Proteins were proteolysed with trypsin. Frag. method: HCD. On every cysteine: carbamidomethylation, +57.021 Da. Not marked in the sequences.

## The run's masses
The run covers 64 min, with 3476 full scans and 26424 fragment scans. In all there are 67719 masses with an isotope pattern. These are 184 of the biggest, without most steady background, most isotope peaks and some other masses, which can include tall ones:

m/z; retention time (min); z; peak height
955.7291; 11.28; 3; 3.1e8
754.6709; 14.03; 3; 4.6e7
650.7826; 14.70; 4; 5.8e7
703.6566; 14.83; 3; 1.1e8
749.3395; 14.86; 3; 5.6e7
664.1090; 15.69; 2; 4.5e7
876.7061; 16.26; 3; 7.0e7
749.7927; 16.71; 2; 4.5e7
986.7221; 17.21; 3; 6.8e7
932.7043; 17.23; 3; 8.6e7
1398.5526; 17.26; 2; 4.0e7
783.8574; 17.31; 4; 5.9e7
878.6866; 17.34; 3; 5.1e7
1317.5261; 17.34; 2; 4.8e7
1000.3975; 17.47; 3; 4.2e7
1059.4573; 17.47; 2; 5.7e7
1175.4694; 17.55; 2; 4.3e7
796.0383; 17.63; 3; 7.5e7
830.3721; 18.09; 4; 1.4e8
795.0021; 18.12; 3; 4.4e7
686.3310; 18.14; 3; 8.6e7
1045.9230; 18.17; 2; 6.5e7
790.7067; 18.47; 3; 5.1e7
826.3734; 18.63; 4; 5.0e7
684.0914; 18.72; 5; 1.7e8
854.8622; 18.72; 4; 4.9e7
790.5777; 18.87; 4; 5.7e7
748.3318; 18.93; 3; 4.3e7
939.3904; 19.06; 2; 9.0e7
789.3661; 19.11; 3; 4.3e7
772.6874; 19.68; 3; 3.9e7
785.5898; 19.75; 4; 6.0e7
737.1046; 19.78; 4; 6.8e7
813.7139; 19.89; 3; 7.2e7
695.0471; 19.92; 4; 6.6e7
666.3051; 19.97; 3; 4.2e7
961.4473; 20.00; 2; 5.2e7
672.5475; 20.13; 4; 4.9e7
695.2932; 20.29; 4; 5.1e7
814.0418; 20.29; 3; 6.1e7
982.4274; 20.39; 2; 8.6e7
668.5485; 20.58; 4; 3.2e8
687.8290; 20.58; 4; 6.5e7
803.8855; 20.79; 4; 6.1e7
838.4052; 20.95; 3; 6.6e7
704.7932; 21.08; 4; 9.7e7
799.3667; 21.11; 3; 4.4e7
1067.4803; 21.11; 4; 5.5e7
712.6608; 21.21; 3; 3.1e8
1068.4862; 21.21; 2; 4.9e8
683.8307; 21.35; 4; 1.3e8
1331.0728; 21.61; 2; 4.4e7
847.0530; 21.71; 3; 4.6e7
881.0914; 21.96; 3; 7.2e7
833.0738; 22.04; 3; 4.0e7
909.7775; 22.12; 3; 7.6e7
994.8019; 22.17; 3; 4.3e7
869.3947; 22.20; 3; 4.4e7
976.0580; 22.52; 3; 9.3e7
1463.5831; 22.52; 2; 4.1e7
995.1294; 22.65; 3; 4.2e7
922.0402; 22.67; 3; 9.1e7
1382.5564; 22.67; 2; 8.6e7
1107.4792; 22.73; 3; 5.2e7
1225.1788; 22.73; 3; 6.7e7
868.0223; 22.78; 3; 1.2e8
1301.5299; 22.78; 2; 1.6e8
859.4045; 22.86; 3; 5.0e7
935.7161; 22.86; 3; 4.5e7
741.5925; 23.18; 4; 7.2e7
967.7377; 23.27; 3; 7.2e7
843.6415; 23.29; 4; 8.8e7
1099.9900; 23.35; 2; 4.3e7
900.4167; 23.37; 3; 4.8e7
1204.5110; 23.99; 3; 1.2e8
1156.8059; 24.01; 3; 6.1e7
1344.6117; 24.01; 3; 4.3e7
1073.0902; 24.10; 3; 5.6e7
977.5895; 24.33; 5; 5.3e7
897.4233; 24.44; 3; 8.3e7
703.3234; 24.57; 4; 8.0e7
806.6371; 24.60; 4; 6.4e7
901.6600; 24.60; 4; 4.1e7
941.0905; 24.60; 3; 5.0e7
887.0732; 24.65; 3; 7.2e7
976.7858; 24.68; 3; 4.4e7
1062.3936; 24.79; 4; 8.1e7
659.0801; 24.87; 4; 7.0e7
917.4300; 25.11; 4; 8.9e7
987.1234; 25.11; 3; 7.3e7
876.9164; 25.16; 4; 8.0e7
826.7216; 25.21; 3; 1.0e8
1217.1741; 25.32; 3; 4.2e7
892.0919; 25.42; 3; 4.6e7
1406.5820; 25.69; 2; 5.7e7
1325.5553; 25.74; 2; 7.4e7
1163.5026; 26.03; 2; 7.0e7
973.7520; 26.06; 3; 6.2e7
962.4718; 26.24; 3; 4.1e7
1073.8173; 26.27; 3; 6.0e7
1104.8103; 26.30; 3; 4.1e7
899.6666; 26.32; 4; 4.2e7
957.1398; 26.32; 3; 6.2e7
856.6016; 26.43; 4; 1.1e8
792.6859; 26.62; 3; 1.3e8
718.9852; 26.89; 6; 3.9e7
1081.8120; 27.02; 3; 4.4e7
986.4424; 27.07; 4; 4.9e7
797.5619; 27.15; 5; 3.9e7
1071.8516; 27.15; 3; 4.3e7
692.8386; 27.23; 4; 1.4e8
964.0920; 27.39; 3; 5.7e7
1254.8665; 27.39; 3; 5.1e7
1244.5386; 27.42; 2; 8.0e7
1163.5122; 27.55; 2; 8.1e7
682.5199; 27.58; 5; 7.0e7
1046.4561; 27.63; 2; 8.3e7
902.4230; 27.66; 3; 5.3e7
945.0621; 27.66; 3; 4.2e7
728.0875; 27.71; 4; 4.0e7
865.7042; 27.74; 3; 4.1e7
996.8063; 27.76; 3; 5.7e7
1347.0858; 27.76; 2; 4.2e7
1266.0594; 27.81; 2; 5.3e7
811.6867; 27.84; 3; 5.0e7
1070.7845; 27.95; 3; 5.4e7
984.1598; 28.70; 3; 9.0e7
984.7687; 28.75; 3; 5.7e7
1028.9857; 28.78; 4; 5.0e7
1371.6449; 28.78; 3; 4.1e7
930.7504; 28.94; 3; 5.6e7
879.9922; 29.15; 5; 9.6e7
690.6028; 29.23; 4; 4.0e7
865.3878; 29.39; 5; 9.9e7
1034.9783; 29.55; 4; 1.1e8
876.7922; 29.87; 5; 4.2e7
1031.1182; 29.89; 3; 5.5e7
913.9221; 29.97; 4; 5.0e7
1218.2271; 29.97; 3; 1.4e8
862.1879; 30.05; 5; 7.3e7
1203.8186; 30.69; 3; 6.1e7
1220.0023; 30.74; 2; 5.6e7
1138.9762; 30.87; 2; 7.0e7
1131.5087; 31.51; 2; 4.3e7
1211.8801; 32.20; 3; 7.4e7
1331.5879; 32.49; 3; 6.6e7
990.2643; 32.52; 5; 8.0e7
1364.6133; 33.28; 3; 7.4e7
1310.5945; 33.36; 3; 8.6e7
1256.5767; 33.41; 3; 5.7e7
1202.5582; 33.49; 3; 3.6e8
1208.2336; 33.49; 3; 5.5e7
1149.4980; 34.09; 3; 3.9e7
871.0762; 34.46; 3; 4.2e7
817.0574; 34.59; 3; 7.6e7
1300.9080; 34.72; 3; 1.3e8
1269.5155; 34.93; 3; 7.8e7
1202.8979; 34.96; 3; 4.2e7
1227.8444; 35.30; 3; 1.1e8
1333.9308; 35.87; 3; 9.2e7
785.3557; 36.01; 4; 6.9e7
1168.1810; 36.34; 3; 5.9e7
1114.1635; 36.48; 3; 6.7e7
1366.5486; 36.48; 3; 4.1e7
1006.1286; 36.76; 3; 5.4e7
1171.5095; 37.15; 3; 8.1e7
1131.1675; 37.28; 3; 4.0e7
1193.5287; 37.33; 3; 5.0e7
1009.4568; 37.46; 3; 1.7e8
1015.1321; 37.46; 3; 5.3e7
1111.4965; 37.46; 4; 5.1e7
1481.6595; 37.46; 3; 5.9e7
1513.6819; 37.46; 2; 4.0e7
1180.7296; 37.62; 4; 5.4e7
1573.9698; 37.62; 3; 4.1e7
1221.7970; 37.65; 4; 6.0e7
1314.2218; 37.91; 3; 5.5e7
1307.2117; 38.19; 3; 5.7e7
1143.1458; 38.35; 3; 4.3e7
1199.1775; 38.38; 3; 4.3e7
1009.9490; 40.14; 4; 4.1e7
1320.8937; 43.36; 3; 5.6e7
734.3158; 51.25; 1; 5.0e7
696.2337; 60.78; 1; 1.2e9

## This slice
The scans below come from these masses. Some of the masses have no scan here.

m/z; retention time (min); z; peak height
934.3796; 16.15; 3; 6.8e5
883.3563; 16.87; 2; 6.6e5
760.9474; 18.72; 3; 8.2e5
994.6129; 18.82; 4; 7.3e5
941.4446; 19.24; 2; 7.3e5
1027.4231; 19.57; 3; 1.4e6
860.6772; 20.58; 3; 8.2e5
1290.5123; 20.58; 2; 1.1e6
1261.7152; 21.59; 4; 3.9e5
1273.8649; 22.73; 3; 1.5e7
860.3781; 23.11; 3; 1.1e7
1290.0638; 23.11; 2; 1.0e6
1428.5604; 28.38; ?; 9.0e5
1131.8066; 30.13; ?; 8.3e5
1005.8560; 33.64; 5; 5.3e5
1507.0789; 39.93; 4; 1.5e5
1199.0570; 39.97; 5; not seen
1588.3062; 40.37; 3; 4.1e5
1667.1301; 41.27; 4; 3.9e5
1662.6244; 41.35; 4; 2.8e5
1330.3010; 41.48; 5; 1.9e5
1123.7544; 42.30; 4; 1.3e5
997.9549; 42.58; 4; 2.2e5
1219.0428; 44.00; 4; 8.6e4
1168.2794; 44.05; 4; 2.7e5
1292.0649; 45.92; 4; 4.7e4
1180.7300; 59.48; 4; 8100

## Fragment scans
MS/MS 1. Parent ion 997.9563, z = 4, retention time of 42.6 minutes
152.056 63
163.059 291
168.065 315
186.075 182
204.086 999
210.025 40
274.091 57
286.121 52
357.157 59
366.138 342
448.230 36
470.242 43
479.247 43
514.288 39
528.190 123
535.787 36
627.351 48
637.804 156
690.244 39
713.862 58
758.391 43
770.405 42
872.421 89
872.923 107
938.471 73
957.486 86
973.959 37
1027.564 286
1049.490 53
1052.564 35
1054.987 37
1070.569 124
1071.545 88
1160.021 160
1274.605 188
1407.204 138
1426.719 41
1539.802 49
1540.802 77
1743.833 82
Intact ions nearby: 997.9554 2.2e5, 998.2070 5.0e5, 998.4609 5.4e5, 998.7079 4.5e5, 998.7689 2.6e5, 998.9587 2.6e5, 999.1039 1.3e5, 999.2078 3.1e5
Peptide candidates: no confident match

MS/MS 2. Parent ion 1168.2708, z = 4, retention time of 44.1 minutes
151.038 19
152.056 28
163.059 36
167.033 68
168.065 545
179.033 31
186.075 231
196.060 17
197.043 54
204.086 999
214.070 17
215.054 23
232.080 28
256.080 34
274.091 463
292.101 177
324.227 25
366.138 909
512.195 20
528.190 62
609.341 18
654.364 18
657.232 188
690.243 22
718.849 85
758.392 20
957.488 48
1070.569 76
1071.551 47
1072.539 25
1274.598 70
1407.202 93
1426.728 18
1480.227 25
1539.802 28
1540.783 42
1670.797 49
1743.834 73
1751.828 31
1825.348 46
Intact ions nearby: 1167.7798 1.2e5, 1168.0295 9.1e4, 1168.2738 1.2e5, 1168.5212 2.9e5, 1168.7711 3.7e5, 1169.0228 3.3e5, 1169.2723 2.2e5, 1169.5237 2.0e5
Peptide candidates:
1. MATPLLMQALPMGALPQGPMQN(HexNAc4Hex5Fuc1NeuAc1)ATK [0.90]
Matched peaks: 758.392 [b7]; 957.488 [b9]; 1070.569 [b10]; 1426.728 [b14]; 1539.802 [b15]; 609.341 [b6-H2O]; 168.065 [oxonium HexNAc-2H2O]; 186.075 [oxonium HexNAc-H2O]; 204.086 [oxonium HexNAc]; 274.091 [oxonium NeuAc-H2O]; 292.101 [oxonium NeuAc]; 366.138 [oxonium HexHexNAc]; 512.195 [oxonium HexHexNAcFuc]; 528.190 [oxonium Hex2HexNAc]; 657.232 [oxonium HexHexNAcNeuAc]; 1407.202 [Y1++]; 1480.227 [Y1+Fuc++]; 1670.797 [Y4++]; 1751.828 [Y5++]; 324.227 [int PLL]; 654.364 [int PLLMQA]

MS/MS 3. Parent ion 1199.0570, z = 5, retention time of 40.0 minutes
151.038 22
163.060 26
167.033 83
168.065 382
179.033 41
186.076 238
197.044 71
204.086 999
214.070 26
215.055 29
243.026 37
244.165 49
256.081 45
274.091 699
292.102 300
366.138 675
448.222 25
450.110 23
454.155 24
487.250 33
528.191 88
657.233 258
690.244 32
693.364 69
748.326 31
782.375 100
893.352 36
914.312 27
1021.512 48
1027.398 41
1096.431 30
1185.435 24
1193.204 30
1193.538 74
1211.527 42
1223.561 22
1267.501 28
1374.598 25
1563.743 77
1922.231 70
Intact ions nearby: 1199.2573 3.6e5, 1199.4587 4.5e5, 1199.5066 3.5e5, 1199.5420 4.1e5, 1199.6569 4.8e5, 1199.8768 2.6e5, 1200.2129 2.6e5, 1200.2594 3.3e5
Peptide candidates: no peptide assigned

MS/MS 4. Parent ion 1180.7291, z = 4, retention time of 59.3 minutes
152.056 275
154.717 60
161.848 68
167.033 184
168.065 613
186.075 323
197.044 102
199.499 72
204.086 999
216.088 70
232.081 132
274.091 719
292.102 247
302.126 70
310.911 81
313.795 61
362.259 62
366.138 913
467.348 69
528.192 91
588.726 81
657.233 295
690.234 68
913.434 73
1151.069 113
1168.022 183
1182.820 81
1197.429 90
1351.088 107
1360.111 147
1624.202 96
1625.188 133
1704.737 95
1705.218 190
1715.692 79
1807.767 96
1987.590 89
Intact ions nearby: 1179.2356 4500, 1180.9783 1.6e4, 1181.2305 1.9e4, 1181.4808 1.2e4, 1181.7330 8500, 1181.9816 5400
Peptide candidates: no reliable match

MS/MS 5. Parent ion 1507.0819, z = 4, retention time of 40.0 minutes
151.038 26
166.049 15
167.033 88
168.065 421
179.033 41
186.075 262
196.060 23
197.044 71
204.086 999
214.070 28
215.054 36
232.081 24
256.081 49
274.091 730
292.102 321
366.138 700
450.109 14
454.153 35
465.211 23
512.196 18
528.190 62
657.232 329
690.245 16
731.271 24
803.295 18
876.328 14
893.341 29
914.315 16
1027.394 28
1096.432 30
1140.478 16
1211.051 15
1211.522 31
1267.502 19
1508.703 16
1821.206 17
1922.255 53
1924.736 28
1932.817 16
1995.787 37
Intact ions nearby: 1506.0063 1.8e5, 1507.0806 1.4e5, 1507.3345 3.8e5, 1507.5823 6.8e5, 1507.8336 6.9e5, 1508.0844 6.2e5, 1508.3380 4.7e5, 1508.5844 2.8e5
Peptide candidates: no peptide assigned

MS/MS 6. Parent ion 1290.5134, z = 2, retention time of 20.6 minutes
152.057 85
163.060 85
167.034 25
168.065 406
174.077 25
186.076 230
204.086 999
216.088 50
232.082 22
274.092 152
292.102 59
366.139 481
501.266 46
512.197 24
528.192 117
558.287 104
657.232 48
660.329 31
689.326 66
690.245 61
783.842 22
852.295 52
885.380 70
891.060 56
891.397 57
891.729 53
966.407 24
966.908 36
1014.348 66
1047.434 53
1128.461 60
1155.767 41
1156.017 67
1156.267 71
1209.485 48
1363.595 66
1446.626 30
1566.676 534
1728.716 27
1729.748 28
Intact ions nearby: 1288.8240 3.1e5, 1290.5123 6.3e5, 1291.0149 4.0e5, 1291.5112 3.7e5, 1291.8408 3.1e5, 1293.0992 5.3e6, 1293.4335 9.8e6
Peptide candidates:
1. DVNCSVMGPQEK plus an N-glycan near 1216 Da; its composition is open [0.90]
Matched peaks: 501.266 [y4]; 558.287 [y5]; 689.326 [y6]; 168.065 [oxonium HexNAc-2H2O]; 186.076 [oxonium HexNAc-H2O]; 204.086 [oxonium HexNAc]; 366.139 [oxonium HexHexNAc]; 528.192 [oxonium Hex2HexNAc]; 783.842 [Y1++]; 885.380 [Y2++]; 966.407 [Y3++]; 1047.434 [Y4++]; 1128.461 [Y5++]; 1363.595 [Y0]; 1566.676 [Y1]; 966.908 [Y3++ M+1]

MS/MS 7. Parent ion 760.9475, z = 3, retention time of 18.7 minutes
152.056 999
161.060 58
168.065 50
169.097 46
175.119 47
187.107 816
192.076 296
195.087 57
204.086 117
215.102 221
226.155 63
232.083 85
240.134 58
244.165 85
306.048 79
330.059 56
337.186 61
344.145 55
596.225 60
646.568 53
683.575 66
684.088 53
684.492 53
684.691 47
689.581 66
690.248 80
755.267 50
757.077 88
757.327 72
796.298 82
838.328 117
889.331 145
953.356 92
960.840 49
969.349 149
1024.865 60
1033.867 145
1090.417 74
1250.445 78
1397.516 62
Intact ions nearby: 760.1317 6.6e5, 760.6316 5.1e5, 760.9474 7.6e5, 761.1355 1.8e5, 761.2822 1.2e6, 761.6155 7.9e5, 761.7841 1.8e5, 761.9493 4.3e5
Peptide candidates:
1. DVECGEGHFCHDNQTCCR [0.99]
Matched peaks: 175.119 [y1]; 596.225 [y4]; 838.328 [y6]; 953.356 [y7]; 1090.417 [y8]; 1250.445 [y9]; 1397.516 [y10]; 796.298 [y12++]; 889.331 [y14++]; 969.349 [y15++]; 646.568 [y15+++]; 1033.867 [y16++]; 689.581 [y16+++]; 215.102 [b2]; 344.145 [b3]; 960.840 [y15-NH3++]; 1024.865 [y16-H2O++]; 187.107 [a2]; 755.267 [prec-NH3+++]; 195.087 [int GH]

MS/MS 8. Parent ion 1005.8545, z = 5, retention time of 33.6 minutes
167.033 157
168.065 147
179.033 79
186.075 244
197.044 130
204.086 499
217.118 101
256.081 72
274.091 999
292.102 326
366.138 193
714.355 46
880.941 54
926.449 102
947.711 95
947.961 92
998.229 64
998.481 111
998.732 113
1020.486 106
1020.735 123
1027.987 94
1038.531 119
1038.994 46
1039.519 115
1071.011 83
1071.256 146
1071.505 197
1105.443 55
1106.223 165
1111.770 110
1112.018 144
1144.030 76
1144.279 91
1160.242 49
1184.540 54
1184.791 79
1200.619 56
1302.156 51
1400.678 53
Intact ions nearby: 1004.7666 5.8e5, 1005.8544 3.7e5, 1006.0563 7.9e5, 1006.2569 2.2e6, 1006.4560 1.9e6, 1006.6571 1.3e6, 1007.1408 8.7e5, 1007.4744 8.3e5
Peptide candidates: unknown

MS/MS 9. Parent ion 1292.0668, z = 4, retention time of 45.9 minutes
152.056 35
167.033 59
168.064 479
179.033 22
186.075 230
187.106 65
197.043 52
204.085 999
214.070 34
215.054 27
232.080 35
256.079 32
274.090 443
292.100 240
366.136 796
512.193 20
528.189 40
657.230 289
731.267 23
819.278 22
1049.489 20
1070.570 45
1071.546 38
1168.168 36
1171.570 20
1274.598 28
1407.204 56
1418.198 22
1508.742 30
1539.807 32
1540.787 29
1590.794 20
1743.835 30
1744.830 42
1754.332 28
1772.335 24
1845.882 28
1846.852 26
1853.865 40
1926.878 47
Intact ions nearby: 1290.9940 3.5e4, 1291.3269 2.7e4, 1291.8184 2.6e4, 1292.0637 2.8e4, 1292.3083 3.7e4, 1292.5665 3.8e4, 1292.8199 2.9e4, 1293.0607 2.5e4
Peptide candidates: not identified

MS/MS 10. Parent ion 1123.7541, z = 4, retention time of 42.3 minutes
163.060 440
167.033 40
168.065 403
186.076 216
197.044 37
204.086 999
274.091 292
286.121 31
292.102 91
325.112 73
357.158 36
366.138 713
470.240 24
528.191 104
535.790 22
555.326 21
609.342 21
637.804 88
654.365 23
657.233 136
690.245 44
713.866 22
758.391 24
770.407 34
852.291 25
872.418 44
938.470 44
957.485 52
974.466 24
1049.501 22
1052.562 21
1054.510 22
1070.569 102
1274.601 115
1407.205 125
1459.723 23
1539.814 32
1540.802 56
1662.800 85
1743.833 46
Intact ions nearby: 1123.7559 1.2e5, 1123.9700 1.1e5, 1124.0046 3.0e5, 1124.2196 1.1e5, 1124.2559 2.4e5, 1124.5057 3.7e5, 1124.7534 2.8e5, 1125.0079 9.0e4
Peptide candidates: not identified

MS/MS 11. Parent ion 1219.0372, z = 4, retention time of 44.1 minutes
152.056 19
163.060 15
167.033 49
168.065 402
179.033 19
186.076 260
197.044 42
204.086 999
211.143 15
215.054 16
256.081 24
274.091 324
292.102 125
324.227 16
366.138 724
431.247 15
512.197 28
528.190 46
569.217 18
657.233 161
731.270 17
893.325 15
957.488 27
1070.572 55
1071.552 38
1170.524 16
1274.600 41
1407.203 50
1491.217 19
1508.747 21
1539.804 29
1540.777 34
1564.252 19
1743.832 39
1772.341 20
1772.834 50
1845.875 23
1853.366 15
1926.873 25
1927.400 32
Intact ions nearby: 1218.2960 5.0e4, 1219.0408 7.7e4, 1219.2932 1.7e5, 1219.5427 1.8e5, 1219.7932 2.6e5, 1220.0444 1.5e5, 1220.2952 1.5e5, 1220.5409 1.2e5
Peptide candidates: none found

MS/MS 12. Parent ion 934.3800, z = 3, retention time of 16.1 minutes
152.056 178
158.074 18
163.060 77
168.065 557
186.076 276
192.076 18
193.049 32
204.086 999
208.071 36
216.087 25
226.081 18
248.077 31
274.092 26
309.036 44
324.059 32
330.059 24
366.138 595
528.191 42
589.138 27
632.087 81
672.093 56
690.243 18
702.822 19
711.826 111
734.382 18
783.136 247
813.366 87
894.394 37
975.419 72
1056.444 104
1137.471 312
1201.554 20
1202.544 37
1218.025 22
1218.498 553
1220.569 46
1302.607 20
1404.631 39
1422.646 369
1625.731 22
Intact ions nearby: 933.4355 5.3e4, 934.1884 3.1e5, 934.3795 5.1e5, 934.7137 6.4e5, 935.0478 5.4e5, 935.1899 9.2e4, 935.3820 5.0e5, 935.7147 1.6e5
Peptide candidates: unassigned

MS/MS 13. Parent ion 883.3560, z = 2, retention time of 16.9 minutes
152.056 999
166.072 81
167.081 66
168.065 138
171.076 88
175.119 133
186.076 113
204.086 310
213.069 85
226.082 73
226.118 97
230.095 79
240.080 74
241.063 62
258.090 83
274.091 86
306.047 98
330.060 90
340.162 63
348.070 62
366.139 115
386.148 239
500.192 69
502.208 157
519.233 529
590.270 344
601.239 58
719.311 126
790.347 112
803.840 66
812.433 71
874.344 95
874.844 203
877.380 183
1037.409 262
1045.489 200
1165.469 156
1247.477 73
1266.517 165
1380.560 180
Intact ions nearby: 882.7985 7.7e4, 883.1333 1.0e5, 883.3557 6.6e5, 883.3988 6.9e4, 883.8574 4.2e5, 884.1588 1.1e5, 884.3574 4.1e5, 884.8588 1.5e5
Peptide candidates:
1. CPQNTQCSAEAPSCR [0.99]
Matched peaks: 175.119 [y1]; 519.233 [y4]; 590.270 [y5]; 719.311 [y6]; 790.347 [y7]; 877.380 [y8]; 1037.409 [y9]; 1165.469 [y10]; 1266.517 [y11]; 1380.560 [y12]; 258.090 [b2]; 386.148 [b3]; 500.192 [b4]; 601.239 [b5]; 1247.477 [b11]; 502.208 [y4-NH3]; 240.080 [b2-H2O]; 230.095 [a2]; 874.344 [prec-H2O++]; 874.844 [prec-NH3++]; 226.118 [int PQ]; 340.162 [int PQN]

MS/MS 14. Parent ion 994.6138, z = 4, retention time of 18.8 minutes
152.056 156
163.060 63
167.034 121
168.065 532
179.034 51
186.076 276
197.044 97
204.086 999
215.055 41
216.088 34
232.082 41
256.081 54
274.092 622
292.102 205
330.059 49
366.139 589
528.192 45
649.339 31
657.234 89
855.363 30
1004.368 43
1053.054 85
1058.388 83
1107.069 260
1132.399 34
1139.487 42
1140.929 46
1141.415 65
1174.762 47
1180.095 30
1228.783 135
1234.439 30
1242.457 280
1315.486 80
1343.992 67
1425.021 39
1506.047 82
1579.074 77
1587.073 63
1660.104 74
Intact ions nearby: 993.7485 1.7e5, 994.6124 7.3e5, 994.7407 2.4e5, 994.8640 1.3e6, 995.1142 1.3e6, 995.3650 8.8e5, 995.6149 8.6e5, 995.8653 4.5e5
Peptide candidates: unknown

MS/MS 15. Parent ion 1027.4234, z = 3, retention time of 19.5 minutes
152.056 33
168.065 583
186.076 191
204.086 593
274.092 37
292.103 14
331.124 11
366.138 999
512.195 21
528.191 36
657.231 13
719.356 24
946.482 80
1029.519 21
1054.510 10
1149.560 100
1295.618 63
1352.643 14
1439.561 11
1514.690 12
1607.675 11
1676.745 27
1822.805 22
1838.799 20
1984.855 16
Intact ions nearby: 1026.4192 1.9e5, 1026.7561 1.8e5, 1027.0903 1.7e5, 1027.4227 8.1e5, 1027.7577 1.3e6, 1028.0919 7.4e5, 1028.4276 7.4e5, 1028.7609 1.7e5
Peptide candidates: not identified

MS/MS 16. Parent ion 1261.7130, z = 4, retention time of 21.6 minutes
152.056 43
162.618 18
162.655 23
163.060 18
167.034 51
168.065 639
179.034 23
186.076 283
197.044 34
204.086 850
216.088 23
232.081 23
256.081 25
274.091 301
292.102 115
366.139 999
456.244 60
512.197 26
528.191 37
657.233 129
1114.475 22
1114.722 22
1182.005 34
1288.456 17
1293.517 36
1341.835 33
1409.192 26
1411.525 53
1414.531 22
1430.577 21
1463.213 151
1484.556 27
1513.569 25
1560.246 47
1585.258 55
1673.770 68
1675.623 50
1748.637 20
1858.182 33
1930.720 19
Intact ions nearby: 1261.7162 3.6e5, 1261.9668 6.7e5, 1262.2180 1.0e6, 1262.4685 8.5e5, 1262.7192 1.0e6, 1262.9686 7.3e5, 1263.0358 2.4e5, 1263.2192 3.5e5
Peptide candidates: no peptide assigned

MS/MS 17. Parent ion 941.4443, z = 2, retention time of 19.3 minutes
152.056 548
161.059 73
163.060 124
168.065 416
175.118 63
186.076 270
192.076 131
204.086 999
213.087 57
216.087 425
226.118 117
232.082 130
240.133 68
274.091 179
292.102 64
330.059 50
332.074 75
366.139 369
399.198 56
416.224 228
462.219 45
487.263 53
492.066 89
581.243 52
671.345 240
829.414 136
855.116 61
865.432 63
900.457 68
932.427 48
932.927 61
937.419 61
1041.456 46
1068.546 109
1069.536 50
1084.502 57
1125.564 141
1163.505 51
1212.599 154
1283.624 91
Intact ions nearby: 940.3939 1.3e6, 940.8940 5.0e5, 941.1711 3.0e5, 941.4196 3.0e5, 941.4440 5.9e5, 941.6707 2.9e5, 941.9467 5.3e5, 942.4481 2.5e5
Peptide candidates:
1. GGGAGGGGGAASGPAAGTPSAPGSR [0.90]
Matched peaks: 175.118 [y1]; 416.224 [y4]; 487.263 [y5]; 671.345 [y7]; 829.414 [y9]; 900.457 [y10]; 1068.546 [y12]; 1125.564 [y13]; 1212.599 [y14]; 1283.624 [y15]; 399.198 [y4-NH3]; 581.243 [b10-H2O]; 932.427 [prec-H2O++]; 932.927 [prec-NH3++]; 226.118 [int GPA]; 240.133 [int PAA]

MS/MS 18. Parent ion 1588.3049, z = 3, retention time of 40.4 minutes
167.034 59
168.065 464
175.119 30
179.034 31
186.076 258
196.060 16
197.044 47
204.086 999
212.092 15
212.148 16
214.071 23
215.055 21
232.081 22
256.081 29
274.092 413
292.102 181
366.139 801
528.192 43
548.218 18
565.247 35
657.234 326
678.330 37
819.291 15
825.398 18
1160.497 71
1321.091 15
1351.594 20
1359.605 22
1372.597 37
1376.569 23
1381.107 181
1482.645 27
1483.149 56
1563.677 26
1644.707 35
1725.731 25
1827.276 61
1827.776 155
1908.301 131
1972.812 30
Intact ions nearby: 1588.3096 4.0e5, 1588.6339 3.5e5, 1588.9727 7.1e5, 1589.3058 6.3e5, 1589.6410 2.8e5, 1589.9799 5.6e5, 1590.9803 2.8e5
Peptide candidates: no peptide assigned

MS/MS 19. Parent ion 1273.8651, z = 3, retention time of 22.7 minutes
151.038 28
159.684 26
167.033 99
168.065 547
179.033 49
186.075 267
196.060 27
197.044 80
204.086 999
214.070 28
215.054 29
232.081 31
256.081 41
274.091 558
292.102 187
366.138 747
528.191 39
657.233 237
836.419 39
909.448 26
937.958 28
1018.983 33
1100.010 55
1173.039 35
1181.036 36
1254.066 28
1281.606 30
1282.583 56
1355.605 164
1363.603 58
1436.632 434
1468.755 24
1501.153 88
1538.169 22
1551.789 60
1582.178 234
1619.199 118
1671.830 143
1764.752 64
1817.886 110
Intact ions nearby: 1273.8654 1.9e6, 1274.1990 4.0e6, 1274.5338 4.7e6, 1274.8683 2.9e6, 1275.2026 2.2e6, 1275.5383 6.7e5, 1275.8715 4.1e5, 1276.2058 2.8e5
Peptide candidates: no reliable match

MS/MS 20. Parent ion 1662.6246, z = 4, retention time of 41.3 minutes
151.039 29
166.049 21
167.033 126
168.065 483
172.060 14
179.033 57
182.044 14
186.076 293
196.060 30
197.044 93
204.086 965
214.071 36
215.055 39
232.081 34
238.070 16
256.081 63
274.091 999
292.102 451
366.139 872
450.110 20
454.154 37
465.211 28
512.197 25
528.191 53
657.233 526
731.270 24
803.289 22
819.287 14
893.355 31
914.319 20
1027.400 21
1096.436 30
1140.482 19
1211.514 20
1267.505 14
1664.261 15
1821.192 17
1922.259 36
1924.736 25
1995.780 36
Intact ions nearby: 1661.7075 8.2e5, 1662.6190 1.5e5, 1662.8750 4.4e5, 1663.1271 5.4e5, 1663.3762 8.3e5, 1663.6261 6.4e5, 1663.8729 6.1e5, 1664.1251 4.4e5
Peptide candidates: no reliable match

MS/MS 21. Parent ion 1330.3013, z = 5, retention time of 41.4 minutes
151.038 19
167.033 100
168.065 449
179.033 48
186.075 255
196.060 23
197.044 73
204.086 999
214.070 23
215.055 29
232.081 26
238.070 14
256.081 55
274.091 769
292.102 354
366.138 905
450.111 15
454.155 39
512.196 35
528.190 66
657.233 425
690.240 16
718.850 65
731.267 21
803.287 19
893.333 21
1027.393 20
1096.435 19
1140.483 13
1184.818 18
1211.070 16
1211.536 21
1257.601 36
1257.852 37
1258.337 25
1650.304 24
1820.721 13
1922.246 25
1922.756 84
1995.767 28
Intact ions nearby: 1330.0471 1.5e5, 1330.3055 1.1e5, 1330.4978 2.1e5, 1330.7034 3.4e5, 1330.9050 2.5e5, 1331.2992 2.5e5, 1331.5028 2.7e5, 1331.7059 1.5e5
Peptide candidates: no peptide assigned

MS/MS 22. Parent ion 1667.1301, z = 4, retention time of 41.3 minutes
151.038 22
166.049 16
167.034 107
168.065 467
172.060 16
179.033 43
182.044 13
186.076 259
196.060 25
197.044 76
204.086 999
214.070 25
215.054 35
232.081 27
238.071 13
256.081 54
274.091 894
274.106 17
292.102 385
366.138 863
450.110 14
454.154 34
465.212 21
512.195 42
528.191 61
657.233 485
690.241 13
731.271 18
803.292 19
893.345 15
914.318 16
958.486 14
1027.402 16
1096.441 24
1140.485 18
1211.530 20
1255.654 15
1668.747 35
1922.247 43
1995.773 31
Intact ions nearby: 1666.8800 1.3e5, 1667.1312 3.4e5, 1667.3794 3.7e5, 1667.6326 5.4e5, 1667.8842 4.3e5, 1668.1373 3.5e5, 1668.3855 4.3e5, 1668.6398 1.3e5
Peptide candidates: unassigned

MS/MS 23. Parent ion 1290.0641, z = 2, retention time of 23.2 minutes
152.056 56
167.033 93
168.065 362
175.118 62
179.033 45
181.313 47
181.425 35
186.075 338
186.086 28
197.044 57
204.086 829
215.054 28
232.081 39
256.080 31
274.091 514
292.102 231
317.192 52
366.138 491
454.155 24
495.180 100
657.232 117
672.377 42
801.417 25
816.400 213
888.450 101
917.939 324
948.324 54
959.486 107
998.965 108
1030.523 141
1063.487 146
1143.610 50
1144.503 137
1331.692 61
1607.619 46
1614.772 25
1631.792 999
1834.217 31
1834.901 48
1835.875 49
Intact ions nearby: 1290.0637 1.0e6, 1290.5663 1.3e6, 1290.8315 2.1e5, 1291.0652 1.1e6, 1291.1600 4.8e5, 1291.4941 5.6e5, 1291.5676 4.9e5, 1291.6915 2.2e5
Peptide candidates:
1. GQDSTIAASEQQVAAR with O-linked sugar of composition HexNAc1Hex1NeuAc2 (+947.323 Da); the site is not settled [0.90]
Matched peaks: 175.118 [y1]; 317.192 [y3]; 672.377 [y6]; 801.417 [y7]; 888.450 [y8]; 959.486 [y9]; 1030.523 [y10]; 1143.610 [y11]; 1331.692 [y13]; 186.086 [b2]; 168.065 [oxonium HexNAc-2H2O]; 186.075 [oxonium HexNAc-H2O]; 204.086 [oxonium HexNAc]; 274.091 [oxonium NeuAc-H2O]; 292.102 [oxonium NeuAc]; 366.138 [oxonium HexHexNAc]; 657.232 [oxonium HexHexNAcNeuAc]; 816.400 [Y0++]; 917.939 [Y1++]; 1631.792 [Y0]

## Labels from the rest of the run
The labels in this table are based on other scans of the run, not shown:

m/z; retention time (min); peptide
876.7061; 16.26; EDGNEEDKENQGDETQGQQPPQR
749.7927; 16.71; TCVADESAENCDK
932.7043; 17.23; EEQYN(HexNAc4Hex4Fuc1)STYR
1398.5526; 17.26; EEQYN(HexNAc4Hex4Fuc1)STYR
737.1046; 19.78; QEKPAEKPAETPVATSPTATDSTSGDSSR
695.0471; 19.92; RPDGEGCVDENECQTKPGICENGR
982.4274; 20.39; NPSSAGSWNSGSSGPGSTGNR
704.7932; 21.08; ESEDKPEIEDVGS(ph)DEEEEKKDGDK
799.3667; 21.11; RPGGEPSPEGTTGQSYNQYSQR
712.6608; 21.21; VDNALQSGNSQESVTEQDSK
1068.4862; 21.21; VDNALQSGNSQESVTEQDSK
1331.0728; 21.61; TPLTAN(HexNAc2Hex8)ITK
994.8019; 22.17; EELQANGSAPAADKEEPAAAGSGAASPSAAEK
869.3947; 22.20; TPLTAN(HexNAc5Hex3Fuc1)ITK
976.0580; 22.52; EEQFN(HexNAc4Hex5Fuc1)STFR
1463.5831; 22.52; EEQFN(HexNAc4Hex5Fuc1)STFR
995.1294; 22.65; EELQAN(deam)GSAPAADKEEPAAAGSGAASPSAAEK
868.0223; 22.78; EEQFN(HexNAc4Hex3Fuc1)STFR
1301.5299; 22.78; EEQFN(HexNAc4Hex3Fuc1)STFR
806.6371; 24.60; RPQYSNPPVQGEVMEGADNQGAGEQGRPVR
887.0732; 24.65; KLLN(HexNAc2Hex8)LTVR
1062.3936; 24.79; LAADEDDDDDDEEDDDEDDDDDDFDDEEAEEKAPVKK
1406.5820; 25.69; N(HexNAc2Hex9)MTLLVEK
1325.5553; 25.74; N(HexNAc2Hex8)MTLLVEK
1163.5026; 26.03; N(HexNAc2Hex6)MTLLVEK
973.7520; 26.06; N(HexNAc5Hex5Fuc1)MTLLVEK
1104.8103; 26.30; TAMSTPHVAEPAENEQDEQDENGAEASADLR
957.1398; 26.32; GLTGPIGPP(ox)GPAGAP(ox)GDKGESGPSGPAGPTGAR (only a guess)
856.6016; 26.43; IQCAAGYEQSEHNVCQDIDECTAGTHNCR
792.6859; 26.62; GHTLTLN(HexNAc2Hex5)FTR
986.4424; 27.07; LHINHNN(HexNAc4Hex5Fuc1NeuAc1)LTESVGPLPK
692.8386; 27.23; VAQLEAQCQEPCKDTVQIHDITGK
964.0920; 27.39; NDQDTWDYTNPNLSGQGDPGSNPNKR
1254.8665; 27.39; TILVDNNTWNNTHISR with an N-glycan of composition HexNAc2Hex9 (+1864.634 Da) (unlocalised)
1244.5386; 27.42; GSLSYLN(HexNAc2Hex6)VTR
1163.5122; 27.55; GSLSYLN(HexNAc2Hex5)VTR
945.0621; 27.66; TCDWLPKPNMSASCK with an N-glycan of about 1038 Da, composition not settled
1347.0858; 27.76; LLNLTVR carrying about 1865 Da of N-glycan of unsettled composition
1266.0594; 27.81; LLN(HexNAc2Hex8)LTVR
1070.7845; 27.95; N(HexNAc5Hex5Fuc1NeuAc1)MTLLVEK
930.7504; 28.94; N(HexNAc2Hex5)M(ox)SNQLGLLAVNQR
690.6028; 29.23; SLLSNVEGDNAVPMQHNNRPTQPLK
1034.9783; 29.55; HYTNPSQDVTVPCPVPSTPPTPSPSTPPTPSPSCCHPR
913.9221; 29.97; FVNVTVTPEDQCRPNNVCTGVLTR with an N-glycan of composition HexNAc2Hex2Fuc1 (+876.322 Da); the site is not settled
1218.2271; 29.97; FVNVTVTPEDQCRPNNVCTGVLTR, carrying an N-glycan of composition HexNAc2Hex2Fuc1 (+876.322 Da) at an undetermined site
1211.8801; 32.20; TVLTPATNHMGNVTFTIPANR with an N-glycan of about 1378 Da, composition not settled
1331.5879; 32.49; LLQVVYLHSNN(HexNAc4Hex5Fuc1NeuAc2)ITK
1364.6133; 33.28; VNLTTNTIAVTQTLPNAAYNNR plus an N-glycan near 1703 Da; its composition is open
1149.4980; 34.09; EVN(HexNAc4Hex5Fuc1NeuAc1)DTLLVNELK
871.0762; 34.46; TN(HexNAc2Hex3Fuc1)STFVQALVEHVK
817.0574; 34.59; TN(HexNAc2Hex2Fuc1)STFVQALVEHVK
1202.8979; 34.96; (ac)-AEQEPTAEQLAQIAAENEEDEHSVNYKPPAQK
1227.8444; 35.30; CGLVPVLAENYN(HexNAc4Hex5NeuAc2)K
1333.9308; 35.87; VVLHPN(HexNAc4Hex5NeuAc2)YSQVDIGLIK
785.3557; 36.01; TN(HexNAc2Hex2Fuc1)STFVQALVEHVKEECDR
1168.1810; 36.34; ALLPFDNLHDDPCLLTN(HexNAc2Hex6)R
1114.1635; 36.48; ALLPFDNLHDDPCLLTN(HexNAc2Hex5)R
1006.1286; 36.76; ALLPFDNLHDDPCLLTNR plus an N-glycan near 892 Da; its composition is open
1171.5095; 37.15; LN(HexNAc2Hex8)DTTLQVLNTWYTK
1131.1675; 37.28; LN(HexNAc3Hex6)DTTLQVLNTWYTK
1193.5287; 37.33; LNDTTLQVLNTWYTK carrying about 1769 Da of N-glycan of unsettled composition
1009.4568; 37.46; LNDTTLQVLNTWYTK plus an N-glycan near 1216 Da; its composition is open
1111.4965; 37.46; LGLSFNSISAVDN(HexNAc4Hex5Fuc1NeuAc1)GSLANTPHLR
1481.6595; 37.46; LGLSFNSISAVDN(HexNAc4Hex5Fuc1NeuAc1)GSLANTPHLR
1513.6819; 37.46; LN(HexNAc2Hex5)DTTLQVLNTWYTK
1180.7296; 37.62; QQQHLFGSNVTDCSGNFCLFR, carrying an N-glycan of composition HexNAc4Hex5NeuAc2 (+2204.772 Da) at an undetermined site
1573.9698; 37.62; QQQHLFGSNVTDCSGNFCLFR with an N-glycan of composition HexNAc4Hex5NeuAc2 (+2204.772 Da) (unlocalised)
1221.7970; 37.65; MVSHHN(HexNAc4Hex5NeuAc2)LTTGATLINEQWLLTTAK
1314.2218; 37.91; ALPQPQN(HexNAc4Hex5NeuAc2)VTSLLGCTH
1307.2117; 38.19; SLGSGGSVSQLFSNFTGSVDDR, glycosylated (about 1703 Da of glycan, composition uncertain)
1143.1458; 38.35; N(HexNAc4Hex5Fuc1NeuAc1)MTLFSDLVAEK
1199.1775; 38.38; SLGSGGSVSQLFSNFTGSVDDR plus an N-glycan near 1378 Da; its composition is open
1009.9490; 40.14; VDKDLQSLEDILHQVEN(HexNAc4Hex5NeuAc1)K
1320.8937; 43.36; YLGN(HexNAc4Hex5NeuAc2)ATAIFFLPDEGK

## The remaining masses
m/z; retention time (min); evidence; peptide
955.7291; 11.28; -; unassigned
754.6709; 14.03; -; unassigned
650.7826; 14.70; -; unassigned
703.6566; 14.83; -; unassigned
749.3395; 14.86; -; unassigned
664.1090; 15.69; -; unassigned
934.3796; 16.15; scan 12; unassigned
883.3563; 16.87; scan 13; CPQNTQCSAEAPSCR
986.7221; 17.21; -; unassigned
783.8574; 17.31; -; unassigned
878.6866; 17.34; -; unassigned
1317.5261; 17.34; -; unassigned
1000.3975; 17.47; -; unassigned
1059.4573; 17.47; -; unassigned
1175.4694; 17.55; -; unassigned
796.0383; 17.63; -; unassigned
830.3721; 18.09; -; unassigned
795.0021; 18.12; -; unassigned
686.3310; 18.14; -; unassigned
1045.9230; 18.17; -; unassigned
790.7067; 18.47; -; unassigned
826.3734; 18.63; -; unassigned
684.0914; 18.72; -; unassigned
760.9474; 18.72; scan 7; DVECGEGHFCHDNQTCCR
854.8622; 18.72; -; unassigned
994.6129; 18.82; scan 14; unassigned
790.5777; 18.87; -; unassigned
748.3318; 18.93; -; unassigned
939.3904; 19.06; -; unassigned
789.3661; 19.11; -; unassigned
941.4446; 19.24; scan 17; GGGAGGGGGAASGPAAGTPSAPGSR
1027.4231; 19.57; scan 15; unassigned
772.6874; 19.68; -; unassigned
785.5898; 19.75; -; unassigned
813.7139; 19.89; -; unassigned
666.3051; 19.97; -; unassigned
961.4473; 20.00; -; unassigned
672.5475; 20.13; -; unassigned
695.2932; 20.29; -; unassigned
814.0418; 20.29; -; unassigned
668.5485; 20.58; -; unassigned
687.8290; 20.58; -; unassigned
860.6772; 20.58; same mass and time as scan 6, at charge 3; DVNCSVMGPQEK, glycosylated (about 1216 Da of glycan, composition uncertain)
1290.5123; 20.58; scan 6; DVNCSVMGPQEK with an N-glycan of about 1216 Da, composition not settled
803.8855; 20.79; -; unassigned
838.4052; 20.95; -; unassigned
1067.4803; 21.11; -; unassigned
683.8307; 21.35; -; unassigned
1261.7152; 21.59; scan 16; unassigned
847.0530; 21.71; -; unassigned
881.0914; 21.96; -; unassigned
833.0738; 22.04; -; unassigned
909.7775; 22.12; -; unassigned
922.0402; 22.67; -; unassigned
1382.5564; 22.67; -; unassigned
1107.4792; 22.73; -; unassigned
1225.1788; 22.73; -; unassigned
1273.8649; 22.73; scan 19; unassigned
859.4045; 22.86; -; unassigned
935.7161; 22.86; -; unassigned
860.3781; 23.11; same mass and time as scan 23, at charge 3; GQDSTIAASEQQVAAR and O-linked sugar of composition HexNAc1Hex1NeuAc2 (+947.323 Da), position not fixed by the fragments
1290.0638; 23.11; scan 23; GQDSTIAASEQQVAAR with O-linked sugar of composition HexNAc1Hex1NeuAc2 (+947.323 Da) (unlocalised)
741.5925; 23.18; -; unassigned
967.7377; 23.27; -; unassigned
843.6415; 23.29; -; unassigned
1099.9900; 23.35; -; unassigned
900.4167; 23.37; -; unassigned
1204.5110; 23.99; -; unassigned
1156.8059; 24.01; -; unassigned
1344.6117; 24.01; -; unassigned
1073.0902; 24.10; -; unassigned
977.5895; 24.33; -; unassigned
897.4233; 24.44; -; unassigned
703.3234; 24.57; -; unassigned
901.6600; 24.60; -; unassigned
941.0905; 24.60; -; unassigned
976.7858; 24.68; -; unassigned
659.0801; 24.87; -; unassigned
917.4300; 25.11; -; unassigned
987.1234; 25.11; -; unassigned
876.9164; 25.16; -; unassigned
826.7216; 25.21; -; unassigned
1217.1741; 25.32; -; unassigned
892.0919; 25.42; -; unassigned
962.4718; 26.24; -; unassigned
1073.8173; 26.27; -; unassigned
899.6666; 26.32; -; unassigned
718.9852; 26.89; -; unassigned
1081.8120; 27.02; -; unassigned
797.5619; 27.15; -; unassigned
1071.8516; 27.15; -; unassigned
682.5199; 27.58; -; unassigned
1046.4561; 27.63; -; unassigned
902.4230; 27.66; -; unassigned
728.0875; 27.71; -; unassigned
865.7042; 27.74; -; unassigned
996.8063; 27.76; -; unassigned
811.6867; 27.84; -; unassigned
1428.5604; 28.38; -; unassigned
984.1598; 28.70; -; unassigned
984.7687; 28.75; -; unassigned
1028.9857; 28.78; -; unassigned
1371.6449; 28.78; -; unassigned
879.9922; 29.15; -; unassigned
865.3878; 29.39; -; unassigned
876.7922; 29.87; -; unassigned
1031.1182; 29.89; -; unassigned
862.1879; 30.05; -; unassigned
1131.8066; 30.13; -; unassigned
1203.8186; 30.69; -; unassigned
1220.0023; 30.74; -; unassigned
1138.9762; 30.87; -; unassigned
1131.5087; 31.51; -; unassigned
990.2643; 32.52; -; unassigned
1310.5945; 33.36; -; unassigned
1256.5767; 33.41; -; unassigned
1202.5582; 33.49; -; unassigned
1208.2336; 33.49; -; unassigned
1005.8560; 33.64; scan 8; unassigned
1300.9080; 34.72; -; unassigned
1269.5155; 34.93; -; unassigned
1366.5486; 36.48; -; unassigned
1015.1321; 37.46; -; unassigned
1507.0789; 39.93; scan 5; unassigned
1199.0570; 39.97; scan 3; unassigned
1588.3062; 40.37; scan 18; unassigned
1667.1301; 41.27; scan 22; unassigned
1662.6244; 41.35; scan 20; unassigned
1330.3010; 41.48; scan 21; unassigned
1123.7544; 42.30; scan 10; unassigned
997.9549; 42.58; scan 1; unassigned
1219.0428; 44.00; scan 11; unassigned
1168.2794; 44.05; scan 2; MATPLLMQALPMGALPQGPMQN(HexNAc4Hex5Fuc1NeuAc1)ATK
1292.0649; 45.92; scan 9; unassigned
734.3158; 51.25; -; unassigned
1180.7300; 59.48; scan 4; unassigned
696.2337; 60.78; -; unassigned